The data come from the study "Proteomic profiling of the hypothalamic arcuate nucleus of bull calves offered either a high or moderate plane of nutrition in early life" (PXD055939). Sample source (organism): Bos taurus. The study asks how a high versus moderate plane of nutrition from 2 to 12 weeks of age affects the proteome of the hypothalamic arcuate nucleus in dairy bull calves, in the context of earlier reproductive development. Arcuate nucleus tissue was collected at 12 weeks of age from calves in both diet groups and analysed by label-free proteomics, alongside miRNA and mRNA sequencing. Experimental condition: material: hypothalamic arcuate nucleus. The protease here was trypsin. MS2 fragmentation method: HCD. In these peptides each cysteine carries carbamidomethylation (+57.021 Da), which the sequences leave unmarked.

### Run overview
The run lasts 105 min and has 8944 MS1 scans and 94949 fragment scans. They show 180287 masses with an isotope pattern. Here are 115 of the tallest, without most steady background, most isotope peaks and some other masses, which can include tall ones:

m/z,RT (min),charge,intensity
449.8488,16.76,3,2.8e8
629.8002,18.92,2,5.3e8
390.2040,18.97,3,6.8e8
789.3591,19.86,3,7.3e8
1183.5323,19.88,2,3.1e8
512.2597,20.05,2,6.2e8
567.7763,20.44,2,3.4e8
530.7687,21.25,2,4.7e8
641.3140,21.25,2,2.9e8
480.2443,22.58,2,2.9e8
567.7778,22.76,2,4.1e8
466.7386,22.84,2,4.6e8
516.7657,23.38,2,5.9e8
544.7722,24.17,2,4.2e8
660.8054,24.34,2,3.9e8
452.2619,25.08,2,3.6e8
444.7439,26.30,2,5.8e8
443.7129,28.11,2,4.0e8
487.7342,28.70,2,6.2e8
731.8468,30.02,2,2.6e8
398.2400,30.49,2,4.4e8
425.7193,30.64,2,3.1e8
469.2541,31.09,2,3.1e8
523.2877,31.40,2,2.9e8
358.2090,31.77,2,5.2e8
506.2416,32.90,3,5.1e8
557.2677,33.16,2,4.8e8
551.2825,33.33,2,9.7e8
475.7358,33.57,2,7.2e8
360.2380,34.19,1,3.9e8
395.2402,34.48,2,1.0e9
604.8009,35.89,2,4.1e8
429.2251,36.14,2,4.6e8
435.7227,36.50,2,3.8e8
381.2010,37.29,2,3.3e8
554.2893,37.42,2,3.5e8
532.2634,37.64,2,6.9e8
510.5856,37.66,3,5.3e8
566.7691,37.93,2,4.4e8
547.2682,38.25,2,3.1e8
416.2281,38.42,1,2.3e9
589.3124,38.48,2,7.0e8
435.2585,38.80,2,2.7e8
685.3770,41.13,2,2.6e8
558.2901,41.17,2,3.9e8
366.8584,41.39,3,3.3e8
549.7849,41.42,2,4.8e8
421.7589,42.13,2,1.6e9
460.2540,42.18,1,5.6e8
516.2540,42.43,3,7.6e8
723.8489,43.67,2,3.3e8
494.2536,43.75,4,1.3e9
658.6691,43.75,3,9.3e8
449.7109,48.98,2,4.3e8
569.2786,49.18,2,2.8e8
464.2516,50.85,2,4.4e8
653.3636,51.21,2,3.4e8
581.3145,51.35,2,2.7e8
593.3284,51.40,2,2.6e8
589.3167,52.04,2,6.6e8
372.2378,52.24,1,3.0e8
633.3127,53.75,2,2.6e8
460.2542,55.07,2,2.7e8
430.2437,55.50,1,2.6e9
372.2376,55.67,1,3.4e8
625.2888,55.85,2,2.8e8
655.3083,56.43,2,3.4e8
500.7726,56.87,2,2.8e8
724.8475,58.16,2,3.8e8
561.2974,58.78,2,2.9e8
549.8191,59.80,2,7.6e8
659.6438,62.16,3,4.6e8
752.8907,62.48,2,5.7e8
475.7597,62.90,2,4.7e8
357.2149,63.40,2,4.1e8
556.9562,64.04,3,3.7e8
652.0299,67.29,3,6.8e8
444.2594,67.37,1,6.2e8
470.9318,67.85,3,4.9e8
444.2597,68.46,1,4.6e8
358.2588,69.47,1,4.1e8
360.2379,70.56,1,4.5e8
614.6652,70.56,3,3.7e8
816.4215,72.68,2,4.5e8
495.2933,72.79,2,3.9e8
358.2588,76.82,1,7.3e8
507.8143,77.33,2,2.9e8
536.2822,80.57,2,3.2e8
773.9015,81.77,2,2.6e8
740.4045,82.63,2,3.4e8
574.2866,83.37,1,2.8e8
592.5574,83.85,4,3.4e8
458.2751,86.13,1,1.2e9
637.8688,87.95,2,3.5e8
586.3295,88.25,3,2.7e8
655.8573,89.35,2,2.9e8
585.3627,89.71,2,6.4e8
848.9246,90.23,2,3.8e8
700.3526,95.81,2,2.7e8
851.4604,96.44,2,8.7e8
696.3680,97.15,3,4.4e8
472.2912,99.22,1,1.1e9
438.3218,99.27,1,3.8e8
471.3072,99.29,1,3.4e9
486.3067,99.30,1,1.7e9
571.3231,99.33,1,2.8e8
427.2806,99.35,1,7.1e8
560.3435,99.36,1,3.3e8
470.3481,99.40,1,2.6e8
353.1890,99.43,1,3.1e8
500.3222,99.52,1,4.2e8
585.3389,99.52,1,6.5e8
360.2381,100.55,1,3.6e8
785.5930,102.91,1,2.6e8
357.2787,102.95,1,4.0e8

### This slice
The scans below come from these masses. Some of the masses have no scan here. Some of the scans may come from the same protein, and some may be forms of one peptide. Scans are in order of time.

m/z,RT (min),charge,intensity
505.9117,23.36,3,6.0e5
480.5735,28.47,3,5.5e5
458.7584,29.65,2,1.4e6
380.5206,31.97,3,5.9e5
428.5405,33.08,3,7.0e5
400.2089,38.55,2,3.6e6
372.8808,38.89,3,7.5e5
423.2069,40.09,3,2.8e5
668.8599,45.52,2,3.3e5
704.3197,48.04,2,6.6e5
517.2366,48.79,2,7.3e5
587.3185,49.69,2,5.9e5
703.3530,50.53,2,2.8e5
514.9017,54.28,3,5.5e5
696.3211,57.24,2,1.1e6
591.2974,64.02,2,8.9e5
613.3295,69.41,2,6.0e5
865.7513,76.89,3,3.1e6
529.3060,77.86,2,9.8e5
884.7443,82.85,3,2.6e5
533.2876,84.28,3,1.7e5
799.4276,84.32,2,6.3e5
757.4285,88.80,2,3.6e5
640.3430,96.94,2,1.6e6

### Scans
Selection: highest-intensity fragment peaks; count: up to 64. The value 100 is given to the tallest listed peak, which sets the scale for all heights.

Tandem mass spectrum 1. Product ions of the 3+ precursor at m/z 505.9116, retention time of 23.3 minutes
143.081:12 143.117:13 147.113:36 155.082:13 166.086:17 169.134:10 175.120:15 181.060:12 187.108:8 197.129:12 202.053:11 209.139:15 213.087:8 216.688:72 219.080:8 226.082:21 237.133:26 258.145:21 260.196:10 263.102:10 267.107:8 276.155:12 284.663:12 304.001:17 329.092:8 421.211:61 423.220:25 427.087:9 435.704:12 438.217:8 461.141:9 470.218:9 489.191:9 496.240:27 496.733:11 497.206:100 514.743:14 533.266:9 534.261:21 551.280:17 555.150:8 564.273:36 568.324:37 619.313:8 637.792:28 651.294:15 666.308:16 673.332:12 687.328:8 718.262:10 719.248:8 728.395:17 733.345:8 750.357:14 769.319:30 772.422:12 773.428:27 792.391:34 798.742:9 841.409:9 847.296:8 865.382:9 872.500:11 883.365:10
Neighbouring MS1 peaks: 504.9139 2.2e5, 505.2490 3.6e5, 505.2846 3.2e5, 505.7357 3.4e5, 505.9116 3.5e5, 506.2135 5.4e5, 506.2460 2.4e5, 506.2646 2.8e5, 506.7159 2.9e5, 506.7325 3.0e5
Assignment: AAVM(+15.99)VASHNEDTVR
Probability: 90%
Labelled peaks: b2 = 143.081, y1 = 175.120, y7(2+) = 435.704, y8-H2O(2+) = 470.218, y9(2+) = 514.743, y10(2+) = 564.273, y5 = 619.313, y11(2+) = 637.792, y12(2+) = 687.328, y6 = 733.345

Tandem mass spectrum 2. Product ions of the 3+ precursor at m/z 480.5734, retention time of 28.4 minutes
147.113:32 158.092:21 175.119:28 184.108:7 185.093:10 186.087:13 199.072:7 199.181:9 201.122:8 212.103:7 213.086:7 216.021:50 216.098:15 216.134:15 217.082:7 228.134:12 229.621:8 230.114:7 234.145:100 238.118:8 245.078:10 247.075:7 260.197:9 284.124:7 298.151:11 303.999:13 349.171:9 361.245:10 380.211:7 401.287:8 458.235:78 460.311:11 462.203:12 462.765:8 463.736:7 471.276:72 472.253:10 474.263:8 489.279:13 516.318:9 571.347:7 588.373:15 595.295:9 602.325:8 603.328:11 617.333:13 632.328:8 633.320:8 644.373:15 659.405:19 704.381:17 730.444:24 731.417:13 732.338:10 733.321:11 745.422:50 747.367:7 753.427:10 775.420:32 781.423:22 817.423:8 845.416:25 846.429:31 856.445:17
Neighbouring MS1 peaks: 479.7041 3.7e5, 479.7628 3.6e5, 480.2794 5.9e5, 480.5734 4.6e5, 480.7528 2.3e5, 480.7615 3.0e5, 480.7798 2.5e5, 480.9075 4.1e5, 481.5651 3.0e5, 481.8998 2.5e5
Assignment: RM(+15.99)EELGLHPADR
Probability: 90%
Labelled peaks: y1-NH3 = 158.092, y1 = 175.119, y4(2+) = 229.621, y5(2+) = 298.151, y4 = 458.235, y5 = 595.295, b6 = 732.338, b7-CH4SO = 781.423, a7 = 817.423, b7 = 845.416
Another precursor seems to contribute: QTAAQVTLK, charge 2, m/z 480.28; its peaks: y1 = 147.113, b2 = 230.114, y2 = 260.197, y3 = 361.245, y4 = 460.311, y5 = 588.373, y6 = 659.405, y7 = 730.444

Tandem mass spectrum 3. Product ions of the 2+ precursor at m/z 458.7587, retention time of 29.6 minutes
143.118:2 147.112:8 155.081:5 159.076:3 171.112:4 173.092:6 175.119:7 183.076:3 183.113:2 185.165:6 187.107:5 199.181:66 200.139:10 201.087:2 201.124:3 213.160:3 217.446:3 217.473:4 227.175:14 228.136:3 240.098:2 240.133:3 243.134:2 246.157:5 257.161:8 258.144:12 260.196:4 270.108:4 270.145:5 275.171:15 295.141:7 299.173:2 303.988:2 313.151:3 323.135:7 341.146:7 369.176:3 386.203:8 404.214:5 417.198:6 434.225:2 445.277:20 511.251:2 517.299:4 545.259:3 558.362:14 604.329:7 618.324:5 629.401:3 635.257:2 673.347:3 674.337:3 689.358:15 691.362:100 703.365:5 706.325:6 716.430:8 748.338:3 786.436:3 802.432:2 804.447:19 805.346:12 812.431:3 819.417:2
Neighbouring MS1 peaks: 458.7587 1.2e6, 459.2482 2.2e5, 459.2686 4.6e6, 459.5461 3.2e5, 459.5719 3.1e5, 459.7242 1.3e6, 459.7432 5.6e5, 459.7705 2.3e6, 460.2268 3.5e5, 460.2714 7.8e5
Assignment: EASALGIQK
Probability: 99%
Labelled peaks: y1 = 147.112, a2 = 173.092, b2-H2O = 183.076, b2 = 201.087, y2-H2O = 257.161, y2-NH3 = 258.144, b3-H2O = 270.108, y2 = 275.171, GIQ internal = 299.173, b4-H2O = 341.146, y4 = 445.277, b6-H2O = 511.251, y5 = 558.362, y6 = 629.401, y7 = 716.430

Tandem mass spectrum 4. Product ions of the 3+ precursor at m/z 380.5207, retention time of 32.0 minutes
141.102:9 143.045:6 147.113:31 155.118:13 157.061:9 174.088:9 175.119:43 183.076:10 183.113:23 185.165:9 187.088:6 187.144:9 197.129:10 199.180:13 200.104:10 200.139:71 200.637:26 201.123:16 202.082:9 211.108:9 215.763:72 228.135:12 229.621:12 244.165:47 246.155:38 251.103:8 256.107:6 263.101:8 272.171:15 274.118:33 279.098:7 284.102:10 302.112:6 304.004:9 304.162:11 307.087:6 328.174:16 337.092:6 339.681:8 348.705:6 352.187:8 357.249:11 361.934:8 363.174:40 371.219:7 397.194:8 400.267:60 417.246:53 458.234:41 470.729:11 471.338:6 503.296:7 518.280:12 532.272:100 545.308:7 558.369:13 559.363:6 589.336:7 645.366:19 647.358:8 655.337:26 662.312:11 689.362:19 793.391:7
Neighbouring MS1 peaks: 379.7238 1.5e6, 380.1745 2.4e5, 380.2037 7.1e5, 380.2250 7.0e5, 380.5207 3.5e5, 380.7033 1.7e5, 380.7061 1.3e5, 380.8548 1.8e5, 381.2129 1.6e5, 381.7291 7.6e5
Assignment: AQFDYDPRK
Probability: 90%
Labelled peaks: y1 = 147.113, b2-NH3 = 183.076, b2 = 200.104, y3(2+) = 200.637, y5(2+) = 339.681, y6(2+) = 397.194, y3 = 400.267, y7(2+) = 470.729, y6 = 793.391

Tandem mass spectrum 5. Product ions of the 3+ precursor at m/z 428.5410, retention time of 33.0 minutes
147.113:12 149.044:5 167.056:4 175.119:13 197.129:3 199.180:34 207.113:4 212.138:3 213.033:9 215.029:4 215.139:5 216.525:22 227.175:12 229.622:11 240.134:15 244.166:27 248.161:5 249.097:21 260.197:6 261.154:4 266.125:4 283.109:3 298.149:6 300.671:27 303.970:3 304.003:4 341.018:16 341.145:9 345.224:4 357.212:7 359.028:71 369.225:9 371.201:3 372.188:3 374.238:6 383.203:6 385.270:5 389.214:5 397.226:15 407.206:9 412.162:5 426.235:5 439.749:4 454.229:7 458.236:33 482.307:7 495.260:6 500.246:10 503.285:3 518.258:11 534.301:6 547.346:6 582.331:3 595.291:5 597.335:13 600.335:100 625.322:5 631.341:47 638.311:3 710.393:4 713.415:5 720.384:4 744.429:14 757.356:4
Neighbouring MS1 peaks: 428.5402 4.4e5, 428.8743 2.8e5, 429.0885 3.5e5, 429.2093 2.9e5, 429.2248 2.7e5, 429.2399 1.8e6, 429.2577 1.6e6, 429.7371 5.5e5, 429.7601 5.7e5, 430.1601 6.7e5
Relative to scan 2, this peptide measures about 156.10 Da lighter. Shared peaks include scan 2's y1, y4, y4(2+), y5 and y5(2+).
Assignment: M(+15.99)EELGLHPADR
Probability: 90%
Labelled peaks: y1 = 175.119, y4(2+) = 229.622, y5(2+) = 298.149, y7(2+) = 383.203, precursor-CH4SO(3+) = 407.206, y8(2+) = 439.749, y4 = 458.236, y9-H2O(2+) = 495.260, y5 = 595.291, b6-CH4SO = 625.322

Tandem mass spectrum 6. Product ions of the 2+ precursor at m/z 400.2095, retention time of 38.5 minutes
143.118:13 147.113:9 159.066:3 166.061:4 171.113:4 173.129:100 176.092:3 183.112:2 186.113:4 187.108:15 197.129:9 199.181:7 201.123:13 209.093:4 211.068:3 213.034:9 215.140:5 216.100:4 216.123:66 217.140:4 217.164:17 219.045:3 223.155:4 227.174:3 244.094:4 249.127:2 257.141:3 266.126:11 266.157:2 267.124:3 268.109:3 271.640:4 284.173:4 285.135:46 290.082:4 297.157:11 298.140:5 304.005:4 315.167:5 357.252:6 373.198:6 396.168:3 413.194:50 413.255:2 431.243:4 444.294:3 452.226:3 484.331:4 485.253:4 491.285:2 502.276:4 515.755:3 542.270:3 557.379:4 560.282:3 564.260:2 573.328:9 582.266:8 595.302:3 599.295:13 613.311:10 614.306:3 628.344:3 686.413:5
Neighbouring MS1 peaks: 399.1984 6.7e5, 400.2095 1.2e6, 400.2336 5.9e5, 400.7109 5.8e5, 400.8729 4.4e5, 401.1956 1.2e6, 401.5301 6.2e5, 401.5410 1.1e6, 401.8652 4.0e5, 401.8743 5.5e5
Assignment: SLFHQPA
Probability: 99%
Labelled peaks: a2 = 173.129, b2-H2O = 183.112, y2 = 187.108, b2 = 201.123, y3-H2O = 297.157, y3-NH3 = 298.140, y3 = 315.167, FHQ internal = 413.194, y4 = 452.226, b4 = 485.253, y5-NH3 = 582.266, b5-H2O = 595.302, y5 = 599.295, b5 = 613.311

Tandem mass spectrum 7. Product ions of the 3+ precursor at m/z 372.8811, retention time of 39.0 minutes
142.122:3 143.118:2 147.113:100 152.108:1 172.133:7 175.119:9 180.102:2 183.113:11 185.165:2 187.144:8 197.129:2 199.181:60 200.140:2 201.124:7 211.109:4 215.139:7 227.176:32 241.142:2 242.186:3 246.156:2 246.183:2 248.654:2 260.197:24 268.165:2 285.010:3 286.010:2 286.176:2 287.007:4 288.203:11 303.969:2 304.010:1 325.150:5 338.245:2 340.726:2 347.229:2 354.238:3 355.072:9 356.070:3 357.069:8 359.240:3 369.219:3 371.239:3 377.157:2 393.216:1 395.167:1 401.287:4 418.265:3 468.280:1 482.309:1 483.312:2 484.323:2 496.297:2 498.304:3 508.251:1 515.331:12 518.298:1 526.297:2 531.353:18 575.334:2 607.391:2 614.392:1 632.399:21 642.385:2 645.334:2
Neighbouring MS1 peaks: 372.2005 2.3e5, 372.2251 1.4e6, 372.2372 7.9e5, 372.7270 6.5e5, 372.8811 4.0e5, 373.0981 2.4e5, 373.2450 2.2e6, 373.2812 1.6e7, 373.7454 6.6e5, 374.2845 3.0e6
Assignment: HEQLLHLAR
Probability: 90%
Labelled peaks: y1 = 175.119, y2 = 246.156, y4(2+) = 248.654, y3 = 359.240, b3-H2O = 377.157, b3 = 395.167, y4 = 496.297, b4 = 508.251

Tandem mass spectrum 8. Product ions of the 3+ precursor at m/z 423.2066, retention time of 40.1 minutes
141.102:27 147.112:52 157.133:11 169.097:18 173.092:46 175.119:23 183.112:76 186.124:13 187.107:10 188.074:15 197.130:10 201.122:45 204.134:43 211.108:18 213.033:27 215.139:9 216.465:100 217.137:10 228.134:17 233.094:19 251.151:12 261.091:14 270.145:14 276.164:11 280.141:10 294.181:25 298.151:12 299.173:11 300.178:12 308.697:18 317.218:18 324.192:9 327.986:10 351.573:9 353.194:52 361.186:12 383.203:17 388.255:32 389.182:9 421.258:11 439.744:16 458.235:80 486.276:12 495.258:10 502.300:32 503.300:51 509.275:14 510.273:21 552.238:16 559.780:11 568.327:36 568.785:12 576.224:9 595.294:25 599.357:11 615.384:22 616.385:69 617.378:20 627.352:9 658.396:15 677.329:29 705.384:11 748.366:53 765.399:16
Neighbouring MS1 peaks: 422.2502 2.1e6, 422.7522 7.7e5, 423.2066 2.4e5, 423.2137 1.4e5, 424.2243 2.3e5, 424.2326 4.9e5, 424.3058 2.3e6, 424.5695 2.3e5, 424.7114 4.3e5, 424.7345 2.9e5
Against scan 5, this peptide measures about 16.00 Da lighter. Recurring here: that scan's y1, y4, y5, y5(2+), y7(2+) and y8(2+).
Assignment: MEELGLHPADR
Probability: 99%
Labelled peaks: y1 = 175.119, a2 = 233.094, b2 = 261.091, y5(2+) = 298.151, y3 = 361.186, y7(2+) = 383.203, LGLH internal = 421.258, y8(2+) = 439.744, y4 = 458.235, y9-H2O(2+) = 495.258, y10-H2O(2+) = 559.780, y10(2+) = 568.785, y5 = 595.294, y7-NH3 = 748.366, y7 = 765.399

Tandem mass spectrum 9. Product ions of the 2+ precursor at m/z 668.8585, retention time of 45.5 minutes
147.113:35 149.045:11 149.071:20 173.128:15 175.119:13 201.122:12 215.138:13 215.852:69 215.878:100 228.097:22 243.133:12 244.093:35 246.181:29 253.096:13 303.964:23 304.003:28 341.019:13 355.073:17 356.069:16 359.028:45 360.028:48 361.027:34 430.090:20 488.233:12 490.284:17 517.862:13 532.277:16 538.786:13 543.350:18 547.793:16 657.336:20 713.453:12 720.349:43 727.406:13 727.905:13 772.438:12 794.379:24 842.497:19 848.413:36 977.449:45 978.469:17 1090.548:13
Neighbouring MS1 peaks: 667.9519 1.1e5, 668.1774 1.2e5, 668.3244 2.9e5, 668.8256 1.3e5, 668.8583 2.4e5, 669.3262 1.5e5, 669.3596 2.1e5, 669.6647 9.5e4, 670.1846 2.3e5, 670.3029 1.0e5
Assignment: LEDHEGLPTVVK
Probability: 99%
Labelled peaks: y1 = 147.113, a2 = 215.138, b2 = 243.133, y2 = 246.181, y9(2+) = 490.284, y10-H2O(2+) = 538.786, y5 = 543.350, y10(2+) = 547.793, y7 = 713.453, y8 = 842.497

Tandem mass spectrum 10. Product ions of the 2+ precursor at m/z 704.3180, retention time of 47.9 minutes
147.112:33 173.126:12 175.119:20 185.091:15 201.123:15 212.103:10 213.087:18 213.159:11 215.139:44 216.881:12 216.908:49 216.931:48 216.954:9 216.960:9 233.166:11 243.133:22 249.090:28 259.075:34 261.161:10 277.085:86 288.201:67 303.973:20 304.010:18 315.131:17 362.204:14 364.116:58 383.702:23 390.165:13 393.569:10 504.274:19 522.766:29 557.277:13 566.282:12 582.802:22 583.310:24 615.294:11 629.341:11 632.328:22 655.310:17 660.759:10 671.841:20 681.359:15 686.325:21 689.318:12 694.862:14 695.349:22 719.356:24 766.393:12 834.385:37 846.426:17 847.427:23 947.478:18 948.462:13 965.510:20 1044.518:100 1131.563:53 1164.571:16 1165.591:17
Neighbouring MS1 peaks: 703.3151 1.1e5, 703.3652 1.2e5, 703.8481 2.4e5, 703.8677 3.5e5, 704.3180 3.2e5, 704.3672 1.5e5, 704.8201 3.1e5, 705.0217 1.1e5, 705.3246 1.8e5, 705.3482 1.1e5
Assignment: M(+15.99)ESPIDSADDLAK
Probability: 99%
Labelled peaks: y1 = 147.112, SP internal = 185.091, y2-NH3 = 201.123, b2-CH4SO = 213.087, a2 = 249.090, b2-H2O = 259.075, b2 = 277.085, b3 = 364.116, y10(2+) = 522.766, y11-H2O(2+) = 557.277, y11(2+) = 566.282, y6-NH3 = 615.294, y6 = 632.328, y7 = 719.356, y8 = 834.385, y9 = 947.478, y10 = 1044.518, y11 = 1131.563

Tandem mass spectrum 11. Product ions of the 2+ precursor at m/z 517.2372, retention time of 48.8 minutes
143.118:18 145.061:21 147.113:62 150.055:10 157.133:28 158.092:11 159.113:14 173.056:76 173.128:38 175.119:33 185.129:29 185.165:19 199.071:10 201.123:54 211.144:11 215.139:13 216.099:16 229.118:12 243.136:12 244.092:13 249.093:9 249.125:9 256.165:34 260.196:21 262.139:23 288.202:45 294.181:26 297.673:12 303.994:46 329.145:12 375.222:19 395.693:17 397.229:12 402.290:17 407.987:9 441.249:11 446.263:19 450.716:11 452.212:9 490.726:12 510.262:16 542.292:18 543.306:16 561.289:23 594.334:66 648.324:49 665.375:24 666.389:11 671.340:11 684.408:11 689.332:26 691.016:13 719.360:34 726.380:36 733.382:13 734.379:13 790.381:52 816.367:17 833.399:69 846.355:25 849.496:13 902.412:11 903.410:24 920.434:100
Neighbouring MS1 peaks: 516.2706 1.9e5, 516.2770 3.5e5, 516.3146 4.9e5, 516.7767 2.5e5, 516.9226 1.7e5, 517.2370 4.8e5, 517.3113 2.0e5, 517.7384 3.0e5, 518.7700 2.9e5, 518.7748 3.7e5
Assignment: DGATM(+15.99)TFFK
Probability: 99%
Labelled peaks: a2 = 145.061, y1 = 147.113, b2 = 173.056, a3 = 216.099, b3 = 244.092, y2 = 294.181, y6(2+) = 395.693, y3 = 441.249, y8-H2O(2+) = 450.716, y4 = 542.292, y5 = 689.332, y6-CH4SO = 726.380, y6 = 790.381
Another precursor seems to contribute: ALALAPGPPAR, charge 2, m/z 517.31; its peaks: y1 = 175.119, b2 = 185.129, b3 = 256.165, y6 = 594.334, y7 = 665.375, y9 = 849.496

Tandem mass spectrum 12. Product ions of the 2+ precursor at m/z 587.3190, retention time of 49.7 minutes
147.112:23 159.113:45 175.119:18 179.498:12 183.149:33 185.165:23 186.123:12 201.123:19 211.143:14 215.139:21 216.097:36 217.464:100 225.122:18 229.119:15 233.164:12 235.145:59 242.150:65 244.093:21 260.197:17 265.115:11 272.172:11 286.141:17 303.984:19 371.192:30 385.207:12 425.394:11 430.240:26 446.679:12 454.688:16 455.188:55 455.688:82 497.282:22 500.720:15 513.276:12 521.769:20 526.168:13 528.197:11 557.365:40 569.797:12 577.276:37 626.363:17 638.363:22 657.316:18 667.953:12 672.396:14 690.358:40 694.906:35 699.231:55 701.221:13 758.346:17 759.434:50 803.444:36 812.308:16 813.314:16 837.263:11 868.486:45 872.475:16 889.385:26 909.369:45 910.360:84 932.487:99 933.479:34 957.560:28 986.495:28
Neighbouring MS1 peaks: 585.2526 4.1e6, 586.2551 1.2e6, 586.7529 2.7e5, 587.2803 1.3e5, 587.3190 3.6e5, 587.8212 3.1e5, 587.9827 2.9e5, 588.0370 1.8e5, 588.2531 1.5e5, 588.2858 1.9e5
Assignment: LQELIM(+15.99)APSR
Probability: 99%
Labelled peaks: y1 = 175.119, b2-NH3 = 225.122, b2 = 242.150, b3 = 371.192, y4 = 430.240, y5-CH4SO = 513.276, y9-H2O(2+) = 521.769, y5 = 577.276, y6-CH4SO = 626.363, y6 = 690.358, y7 = 803.444, y8-CH4SO = 868.486, y8 = 932.487

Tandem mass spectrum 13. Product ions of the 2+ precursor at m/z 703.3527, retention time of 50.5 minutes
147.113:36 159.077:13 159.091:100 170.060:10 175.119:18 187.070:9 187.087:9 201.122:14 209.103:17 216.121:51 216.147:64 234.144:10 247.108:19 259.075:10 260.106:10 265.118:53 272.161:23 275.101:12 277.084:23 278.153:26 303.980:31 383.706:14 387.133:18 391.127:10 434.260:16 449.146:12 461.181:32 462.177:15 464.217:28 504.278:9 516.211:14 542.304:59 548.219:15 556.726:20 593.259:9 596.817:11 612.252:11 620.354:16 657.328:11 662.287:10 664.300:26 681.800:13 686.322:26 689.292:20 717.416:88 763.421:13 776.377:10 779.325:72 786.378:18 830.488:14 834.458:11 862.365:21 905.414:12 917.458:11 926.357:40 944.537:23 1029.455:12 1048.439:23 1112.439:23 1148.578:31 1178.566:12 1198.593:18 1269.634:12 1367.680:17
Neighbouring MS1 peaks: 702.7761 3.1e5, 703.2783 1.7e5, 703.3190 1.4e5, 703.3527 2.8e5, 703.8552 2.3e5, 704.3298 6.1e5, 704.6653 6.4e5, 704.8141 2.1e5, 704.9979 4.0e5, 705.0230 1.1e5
Assignment: M(+15.99)ENANIPSVSLSK
Probability: 99%
Labelled peaks: y1 = 147.113, y2 = 234.144, b2-H2O = 259.075, b2 = 277.084, b3 = 391.127, y4 = 434.260, y6 = 620.354, b6 = 689.292, y7 = 717.416, y8 = 830.488, y9 = 944.537

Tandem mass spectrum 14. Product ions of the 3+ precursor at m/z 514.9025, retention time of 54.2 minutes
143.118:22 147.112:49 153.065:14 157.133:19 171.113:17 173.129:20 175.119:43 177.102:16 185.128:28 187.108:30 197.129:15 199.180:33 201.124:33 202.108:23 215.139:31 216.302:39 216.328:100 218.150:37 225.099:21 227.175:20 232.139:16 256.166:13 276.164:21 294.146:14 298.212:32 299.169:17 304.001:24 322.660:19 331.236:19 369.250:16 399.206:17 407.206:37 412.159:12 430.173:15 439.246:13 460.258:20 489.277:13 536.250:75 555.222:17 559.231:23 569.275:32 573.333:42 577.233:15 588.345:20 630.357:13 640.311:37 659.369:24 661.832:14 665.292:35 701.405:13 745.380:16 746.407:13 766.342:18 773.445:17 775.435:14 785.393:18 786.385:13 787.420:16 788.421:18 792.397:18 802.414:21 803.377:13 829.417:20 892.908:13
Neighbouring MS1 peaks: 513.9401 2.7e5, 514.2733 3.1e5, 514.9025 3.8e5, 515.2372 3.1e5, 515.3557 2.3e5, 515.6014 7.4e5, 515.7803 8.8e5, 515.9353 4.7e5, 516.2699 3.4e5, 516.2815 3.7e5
Assignment: EYHFISTEEMTR
Probability: 99%
Labelled peaks: y1 = 175.119, y2 = 276.164, y3 = 407.206, b3-H2O = 412.159, b3 = 430.173, y4 = 536.250, b4-H2O = 559.231, b4 = 577.233, y5 = 665.292, y6 = 766.342

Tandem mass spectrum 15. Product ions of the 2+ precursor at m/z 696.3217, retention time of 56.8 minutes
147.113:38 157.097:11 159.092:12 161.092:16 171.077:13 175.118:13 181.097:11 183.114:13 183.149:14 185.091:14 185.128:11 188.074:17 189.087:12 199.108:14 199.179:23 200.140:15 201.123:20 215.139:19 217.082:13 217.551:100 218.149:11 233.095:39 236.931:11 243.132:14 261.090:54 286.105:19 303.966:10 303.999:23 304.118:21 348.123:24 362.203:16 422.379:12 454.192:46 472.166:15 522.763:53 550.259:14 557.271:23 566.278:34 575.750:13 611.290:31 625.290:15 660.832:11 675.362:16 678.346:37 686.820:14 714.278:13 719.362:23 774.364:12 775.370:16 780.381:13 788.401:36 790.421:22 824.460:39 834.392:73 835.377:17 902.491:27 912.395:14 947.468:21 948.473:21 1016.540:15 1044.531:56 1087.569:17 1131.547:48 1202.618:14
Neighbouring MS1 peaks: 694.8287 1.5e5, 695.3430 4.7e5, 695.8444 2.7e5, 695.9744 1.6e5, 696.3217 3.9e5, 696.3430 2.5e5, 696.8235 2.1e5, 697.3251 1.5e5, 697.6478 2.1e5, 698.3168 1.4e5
Compared with scan 10, this peptide measures about 15.99 Da lighter. Shared peaks include scan 10's y1, y7, y8, y9, y10, y10(2+), y11 and y11(2+). Shifted by that mass: scan 10's b2 to 261.090, b3 to 348.123.
Assignment: MESPIDSADDLAK
Probability: 99%
Labelled peaks: y1 = 147.113, y2-H2O = 200.140, y2-NH3 = 201.123, y2 = 218.149, a2 = 233.095, b2 = 261.090, b3 = 348.123, y10(2+) = 522.763, y11-H2O(2+) = 557.271, y11(2+) = 566.278, y7 = 719.362, y8 = 834.392, y9 = 947.468, y9 iso1 = 948.473, y10 = 1044.531, y11 = 1131.547

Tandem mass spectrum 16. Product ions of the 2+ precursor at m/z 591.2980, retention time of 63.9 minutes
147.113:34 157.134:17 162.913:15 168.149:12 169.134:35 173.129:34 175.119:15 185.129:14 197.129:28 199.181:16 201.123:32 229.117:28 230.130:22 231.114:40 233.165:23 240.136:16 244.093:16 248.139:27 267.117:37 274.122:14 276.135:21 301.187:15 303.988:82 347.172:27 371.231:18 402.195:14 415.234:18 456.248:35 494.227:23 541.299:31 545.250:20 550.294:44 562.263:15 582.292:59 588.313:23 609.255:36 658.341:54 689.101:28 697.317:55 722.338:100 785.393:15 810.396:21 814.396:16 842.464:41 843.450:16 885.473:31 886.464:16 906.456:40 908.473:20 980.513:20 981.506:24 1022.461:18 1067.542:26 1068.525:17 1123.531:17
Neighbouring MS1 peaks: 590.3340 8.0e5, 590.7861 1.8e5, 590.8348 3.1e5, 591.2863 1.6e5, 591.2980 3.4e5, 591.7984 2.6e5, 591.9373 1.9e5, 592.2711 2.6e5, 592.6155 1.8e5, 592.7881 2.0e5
Assignment: QFAILDEAM(+15.99)K
Probability: 99%
Labelled peaks: y1 = 147.113, a2 = 248.139, b2 = 276.135, y3-CH4SO = 301.187, b3 = 347.172, y4 = 494.227, precursor-H2O(2+) = 582.292, y5 = 609.255, y6-CH4SO = 658.341, y6 = 722.338, y8-CH4SO = 842.464, y8 = 906.456

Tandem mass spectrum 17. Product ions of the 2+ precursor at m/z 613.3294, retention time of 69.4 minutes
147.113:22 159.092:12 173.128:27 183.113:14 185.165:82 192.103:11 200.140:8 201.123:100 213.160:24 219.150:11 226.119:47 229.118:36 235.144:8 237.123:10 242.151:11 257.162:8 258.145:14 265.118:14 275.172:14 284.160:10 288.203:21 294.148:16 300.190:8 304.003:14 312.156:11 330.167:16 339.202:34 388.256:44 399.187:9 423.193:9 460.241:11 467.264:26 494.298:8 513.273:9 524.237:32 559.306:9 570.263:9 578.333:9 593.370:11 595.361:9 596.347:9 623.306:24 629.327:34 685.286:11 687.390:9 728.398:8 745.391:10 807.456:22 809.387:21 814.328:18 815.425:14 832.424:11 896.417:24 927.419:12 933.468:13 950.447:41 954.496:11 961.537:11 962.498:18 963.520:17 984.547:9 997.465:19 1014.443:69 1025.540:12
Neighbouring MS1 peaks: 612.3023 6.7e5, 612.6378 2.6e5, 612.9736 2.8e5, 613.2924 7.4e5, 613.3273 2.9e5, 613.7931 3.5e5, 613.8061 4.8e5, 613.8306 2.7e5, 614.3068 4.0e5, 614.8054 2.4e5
Assignment: VTAM(+15.99)DVVYALK
Probability: 99%
Labelled peaks: y1 = 147.113, a2 = 173.128, b2-H2O = 183.113, b2 = 201.123, y4 = 494.298, y9(2+) = 513.273, y5 = 593.370, y7 = 807.456, y8 = 954.496, y9-CH4SO = 961.537, y9 = 1025.540

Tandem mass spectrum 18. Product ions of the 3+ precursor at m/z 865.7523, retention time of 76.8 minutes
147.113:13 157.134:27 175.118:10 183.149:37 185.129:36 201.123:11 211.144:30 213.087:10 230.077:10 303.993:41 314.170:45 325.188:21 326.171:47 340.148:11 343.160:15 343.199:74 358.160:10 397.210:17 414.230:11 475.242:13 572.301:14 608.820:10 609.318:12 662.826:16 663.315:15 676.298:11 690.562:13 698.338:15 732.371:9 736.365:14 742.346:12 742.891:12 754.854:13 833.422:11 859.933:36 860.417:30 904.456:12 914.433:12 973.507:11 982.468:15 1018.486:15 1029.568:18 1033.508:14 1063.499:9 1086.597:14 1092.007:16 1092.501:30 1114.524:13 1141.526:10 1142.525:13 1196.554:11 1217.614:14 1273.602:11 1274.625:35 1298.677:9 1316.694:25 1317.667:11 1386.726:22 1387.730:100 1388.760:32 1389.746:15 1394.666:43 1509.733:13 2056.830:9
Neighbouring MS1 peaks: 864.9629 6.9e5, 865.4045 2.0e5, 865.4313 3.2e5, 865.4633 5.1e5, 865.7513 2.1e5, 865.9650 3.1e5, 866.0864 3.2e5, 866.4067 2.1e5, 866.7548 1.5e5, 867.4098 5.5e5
Assignment: ALEVGYEDPINPTYEATSAVYHR
Probability: 99%
Labelled peaks: a2 = 157.134, y1 = 175.118, b2 = 185.129, b3 = 314.170, PIN internal = 325.188, DPI internal = 326.171, y3 = 475.242, y6 = 732.371, y13(2+) = 754.854, y7 = 833.422, y15(2+) = 859.933, y8 = 904.456, y9 = 1033.508, y18(2+) = 1063.499, y19(2+) = 1092.007, y19(2+) iso1 = 1092.501, y20(2+) = 1141.526, y10 = 1196.554, y12 = 1394.666

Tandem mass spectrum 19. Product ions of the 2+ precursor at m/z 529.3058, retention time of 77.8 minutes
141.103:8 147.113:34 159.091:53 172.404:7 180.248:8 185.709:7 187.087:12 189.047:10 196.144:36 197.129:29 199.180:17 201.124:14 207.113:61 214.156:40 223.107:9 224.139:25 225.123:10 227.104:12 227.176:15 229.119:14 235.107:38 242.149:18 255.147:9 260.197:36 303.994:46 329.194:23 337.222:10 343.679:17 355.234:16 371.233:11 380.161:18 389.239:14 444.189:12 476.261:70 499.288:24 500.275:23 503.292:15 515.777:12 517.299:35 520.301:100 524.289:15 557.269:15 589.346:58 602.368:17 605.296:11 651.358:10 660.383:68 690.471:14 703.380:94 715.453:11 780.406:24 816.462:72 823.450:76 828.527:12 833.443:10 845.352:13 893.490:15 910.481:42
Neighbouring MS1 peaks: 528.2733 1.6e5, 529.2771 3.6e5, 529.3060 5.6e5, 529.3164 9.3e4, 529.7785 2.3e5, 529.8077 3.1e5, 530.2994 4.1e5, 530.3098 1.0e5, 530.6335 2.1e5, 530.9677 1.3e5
Assignment: QLLWQELK
Probability: 99%
Labelled peaks: y1 = 147.113, immonium W = 159.091, LL-CO internal = 199.180, a2 = 214.156, b2-H2O = 224.139, b2-NH3 = 225.123, LL internal = 227.176, b2 = 242.149, y2 = 260.197, b3-H2O = 337.222, y5-NH3(2+) = 343.679, b3 = 355.234, y3-H2O = 371.233, y3 = 389.239, WQE internal = 444.189, y4-H2O = 499.288, y4-NH3 = 500.275, y4 = 517.299, precursor-H2O(2+) = 520.301, b4-NH3 = 524.289, LWQE internal = 557.269, b5-H2O = 651.358, y5 = 703.380, b6-H2O = 780.406, y6 = 816.462, b7-H2O = 893.490
Another precursor seems to contribute: FSYAIFGPR, charge 2, m/z 529.28; its peaks: b2 = 235.107, y3 = 329.194, y4 = 476.261, y5 = 589.346, y6 = 660.383, y7 = 823.450, y8 = 910.481

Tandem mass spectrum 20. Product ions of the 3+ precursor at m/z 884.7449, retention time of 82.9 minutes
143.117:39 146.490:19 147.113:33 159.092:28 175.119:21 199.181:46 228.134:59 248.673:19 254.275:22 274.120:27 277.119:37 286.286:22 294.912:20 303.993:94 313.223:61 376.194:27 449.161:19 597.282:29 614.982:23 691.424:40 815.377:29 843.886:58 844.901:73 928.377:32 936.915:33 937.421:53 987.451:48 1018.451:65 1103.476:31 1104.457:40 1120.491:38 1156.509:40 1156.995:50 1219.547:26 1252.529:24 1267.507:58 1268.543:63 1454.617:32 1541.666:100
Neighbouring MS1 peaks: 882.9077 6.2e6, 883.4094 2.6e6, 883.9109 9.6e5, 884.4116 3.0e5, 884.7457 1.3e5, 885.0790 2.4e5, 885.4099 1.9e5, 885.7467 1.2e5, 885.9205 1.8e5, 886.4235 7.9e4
Assignment: IGGIFEYADGPNAQVM(+15.99)NAEEHAFR
Probability: 90%
Labelled peaks: a2 = 143.117, y1 = 175.119, b3 = 228.134, y3-NH3 = 376.194, y14(2+) = 815.377, y15(2+) = 843.886, y17(2+) = 936.915, y17(2+) iso1 = 937.421, y18(2+) = 1018.451, y9 = 1120.491, y20(2+) = 1156.509, y10 = 1219.547

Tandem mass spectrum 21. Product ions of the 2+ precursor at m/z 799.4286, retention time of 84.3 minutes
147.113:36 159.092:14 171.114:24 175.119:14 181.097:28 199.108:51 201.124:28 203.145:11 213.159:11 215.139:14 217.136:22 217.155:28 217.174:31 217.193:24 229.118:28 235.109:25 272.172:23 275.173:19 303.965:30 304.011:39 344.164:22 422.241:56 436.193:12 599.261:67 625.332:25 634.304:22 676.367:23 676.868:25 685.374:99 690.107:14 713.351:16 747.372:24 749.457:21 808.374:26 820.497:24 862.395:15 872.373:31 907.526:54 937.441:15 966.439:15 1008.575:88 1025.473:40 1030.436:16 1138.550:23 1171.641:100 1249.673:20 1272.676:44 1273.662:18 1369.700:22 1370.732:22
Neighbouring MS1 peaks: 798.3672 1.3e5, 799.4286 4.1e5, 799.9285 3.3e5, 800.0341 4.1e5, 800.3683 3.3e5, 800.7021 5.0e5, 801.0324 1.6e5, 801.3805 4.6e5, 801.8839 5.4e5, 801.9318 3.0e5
Assignment: LDPTYTSATLLFQK
Probability: 99%
Labelled peaks: y1 = 147.113, PT-CO internal = 171.114, PT-H2O internal = 181.097, PT internal = 199.108, a2 = 201.124, TL internal = 215.139, b2 = 229.118, y2 = 275.173, y3 = 422.241, y12-H2O(2+) = 676.367, y12-NH3(2+) = 676.868, y12(2+) = 685.374, y6 = 749.457, y7 = 820.497, y8 = 907.526, y9 = 1008.575, y10 = 1171.641, y11 = 1272.676

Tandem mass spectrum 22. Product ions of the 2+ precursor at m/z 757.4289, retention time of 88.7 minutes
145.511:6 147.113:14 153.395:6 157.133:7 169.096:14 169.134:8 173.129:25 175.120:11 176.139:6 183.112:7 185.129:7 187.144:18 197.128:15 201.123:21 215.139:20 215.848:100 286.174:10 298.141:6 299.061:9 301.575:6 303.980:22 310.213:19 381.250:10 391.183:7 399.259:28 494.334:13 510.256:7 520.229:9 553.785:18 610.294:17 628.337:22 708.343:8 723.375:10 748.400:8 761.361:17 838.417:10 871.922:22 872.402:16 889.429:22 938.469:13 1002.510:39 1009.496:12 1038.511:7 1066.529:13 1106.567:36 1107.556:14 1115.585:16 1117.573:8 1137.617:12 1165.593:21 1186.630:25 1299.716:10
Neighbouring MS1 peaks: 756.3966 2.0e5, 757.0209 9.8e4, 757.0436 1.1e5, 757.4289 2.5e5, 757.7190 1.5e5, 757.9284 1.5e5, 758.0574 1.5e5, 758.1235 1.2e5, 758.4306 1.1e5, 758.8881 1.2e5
Assignment: ITIAILQLQEEDK
Probability: 99%
Labelled peaks: y1 = 147.113, a2 = 187.144, b2-H2O = 197.128, b2 = 215.139, TIA internal = 286.174, b3-H2O = 310.213, b4-H2O = 381.250, y3 = 391.183, b4 = 399.259, b5-H2O = 494.334, y4 = 520.229, y6 = 761.361, y7-NH3 = 872.402, y7 = 889.429, y8 = 1002.510, y9 = 1115.585, y10 = 1186.630, y11 = 1299.716

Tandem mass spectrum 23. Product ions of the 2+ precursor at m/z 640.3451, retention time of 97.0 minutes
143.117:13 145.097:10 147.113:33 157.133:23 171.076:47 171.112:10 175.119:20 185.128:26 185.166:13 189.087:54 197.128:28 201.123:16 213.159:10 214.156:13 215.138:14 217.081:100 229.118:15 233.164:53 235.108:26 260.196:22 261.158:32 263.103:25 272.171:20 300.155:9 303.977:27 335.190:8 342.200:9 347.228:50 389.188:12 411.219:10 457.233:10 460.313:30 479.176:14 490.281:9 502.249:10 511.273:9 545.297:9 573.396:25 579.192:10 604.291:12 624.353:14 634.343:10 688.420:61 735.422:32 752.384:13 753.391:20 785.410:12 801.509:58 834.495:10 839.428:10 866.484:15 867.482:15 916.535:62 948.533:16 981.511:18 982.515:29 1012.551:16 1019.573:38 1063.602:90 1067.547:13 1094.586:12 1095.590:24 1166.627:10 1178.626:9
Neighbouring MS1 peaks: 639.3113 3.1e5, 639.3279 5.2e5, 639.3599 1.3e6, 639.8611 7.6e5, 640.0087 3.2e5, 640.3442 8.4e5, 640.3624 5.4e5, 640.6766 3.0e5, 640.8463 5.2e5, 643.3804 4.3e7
Assignment: TDFDLDIISLK
Probability: 99%
Labelled peaks: y1 = 147.113, a2 = 189.087, IS internal = 201.123, b2 = 217.081, DL internal = 229.118, DF-CO internal = 235.108, y2 = 260.196, DF internal = 263.103, LDI internal = 342.200, y3 = 347.228, y4 = 460.313, b4 = 479.176, y5 = 573.396, y6 = 688.420, y7 = 801.509, y8 = 916.535, y9 = 1063.602, y10 = 1178.626

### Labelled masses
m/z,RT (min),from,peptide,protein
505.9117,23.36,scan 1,AAVM(+15.99)VASHNEDTVR,PRODH
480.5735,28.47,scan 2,RM(+15.99)EELGLHPADR,PRODH
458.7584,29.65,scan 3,EASALGIQK,GRIK3
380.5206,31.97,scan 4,AQFDYDPRK,MPP1
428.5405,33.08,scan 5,M(+15.99)EELGLHPADR,PRODH
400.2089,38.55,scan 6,SLFHQPA,PRODH
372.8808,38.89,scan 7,HEQLLHLAR,PRODH
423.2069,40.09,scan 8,MEELGLHPADR,PRODH
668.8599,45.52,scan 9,LEDHEGLPTVVK,CARS1
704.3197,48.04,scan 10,M(+15.99)ESPIDSADDLAK,GRIK3
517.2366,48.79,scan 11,DGATM(+15.99)TFFK,GRIK3
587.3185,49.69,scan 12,LQELIM(+15.99)APSR,GRIK3
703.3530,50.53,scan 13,M(+15.99)ENANIPSVSLSK,INPP5B
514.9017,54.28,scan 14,EYHFISTEEMTR,MPP1
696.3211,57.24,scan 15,MESPIDSADDLAK,GRIK3
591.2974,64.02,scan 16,QFAILDEAM(+15.99)K,PROS1
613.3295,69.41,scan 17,VTAM(+15.99)DVVYALK,Histone H4 (P62803)
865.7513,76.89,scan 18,ALEVGYEDPINPTYEATSAVYHR,a variant or close relative of PRODH
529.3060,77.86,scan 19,QLLWQELK,PRODH
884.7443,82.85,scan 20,IGGIFEYADGPNAQVM(+15.99)NAEEHAFR,GRIK3
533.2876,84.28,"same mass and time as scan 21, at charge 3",LDPTYTSATLLFQK,XDH
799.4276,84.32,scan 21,LDPTYTSATLLFQK,XDH
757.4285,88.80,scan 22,ITIAILQLQEEDK,GRIK3
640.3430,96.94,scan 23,TDFDLDIISLK,GRIK3

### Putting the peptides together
- Scans 1, 2, 5, 6, 7, 8, 18 and 19: 7 peptides of Proline dehydrogenase 1, mitochondrial (PRODH, Q148G5) or of its close relatives.
- Scans 3, 10, 11, 12, 15, 20, 22 and 23: 7 peptides of Glutamate receptor (GRIK3, F1MCM2). These scans cover residues 38-61, 188-197, 388-398, 666-678, 689-697, 779-791 and 812-820 of its 919 residues.
- Scans 4 and 14: 2 peptides of 55 kDa erythrocyte membrane protein (MPP1, Q17QN6). These scans cover residues 165-173 and 330-341 of its 466 residues.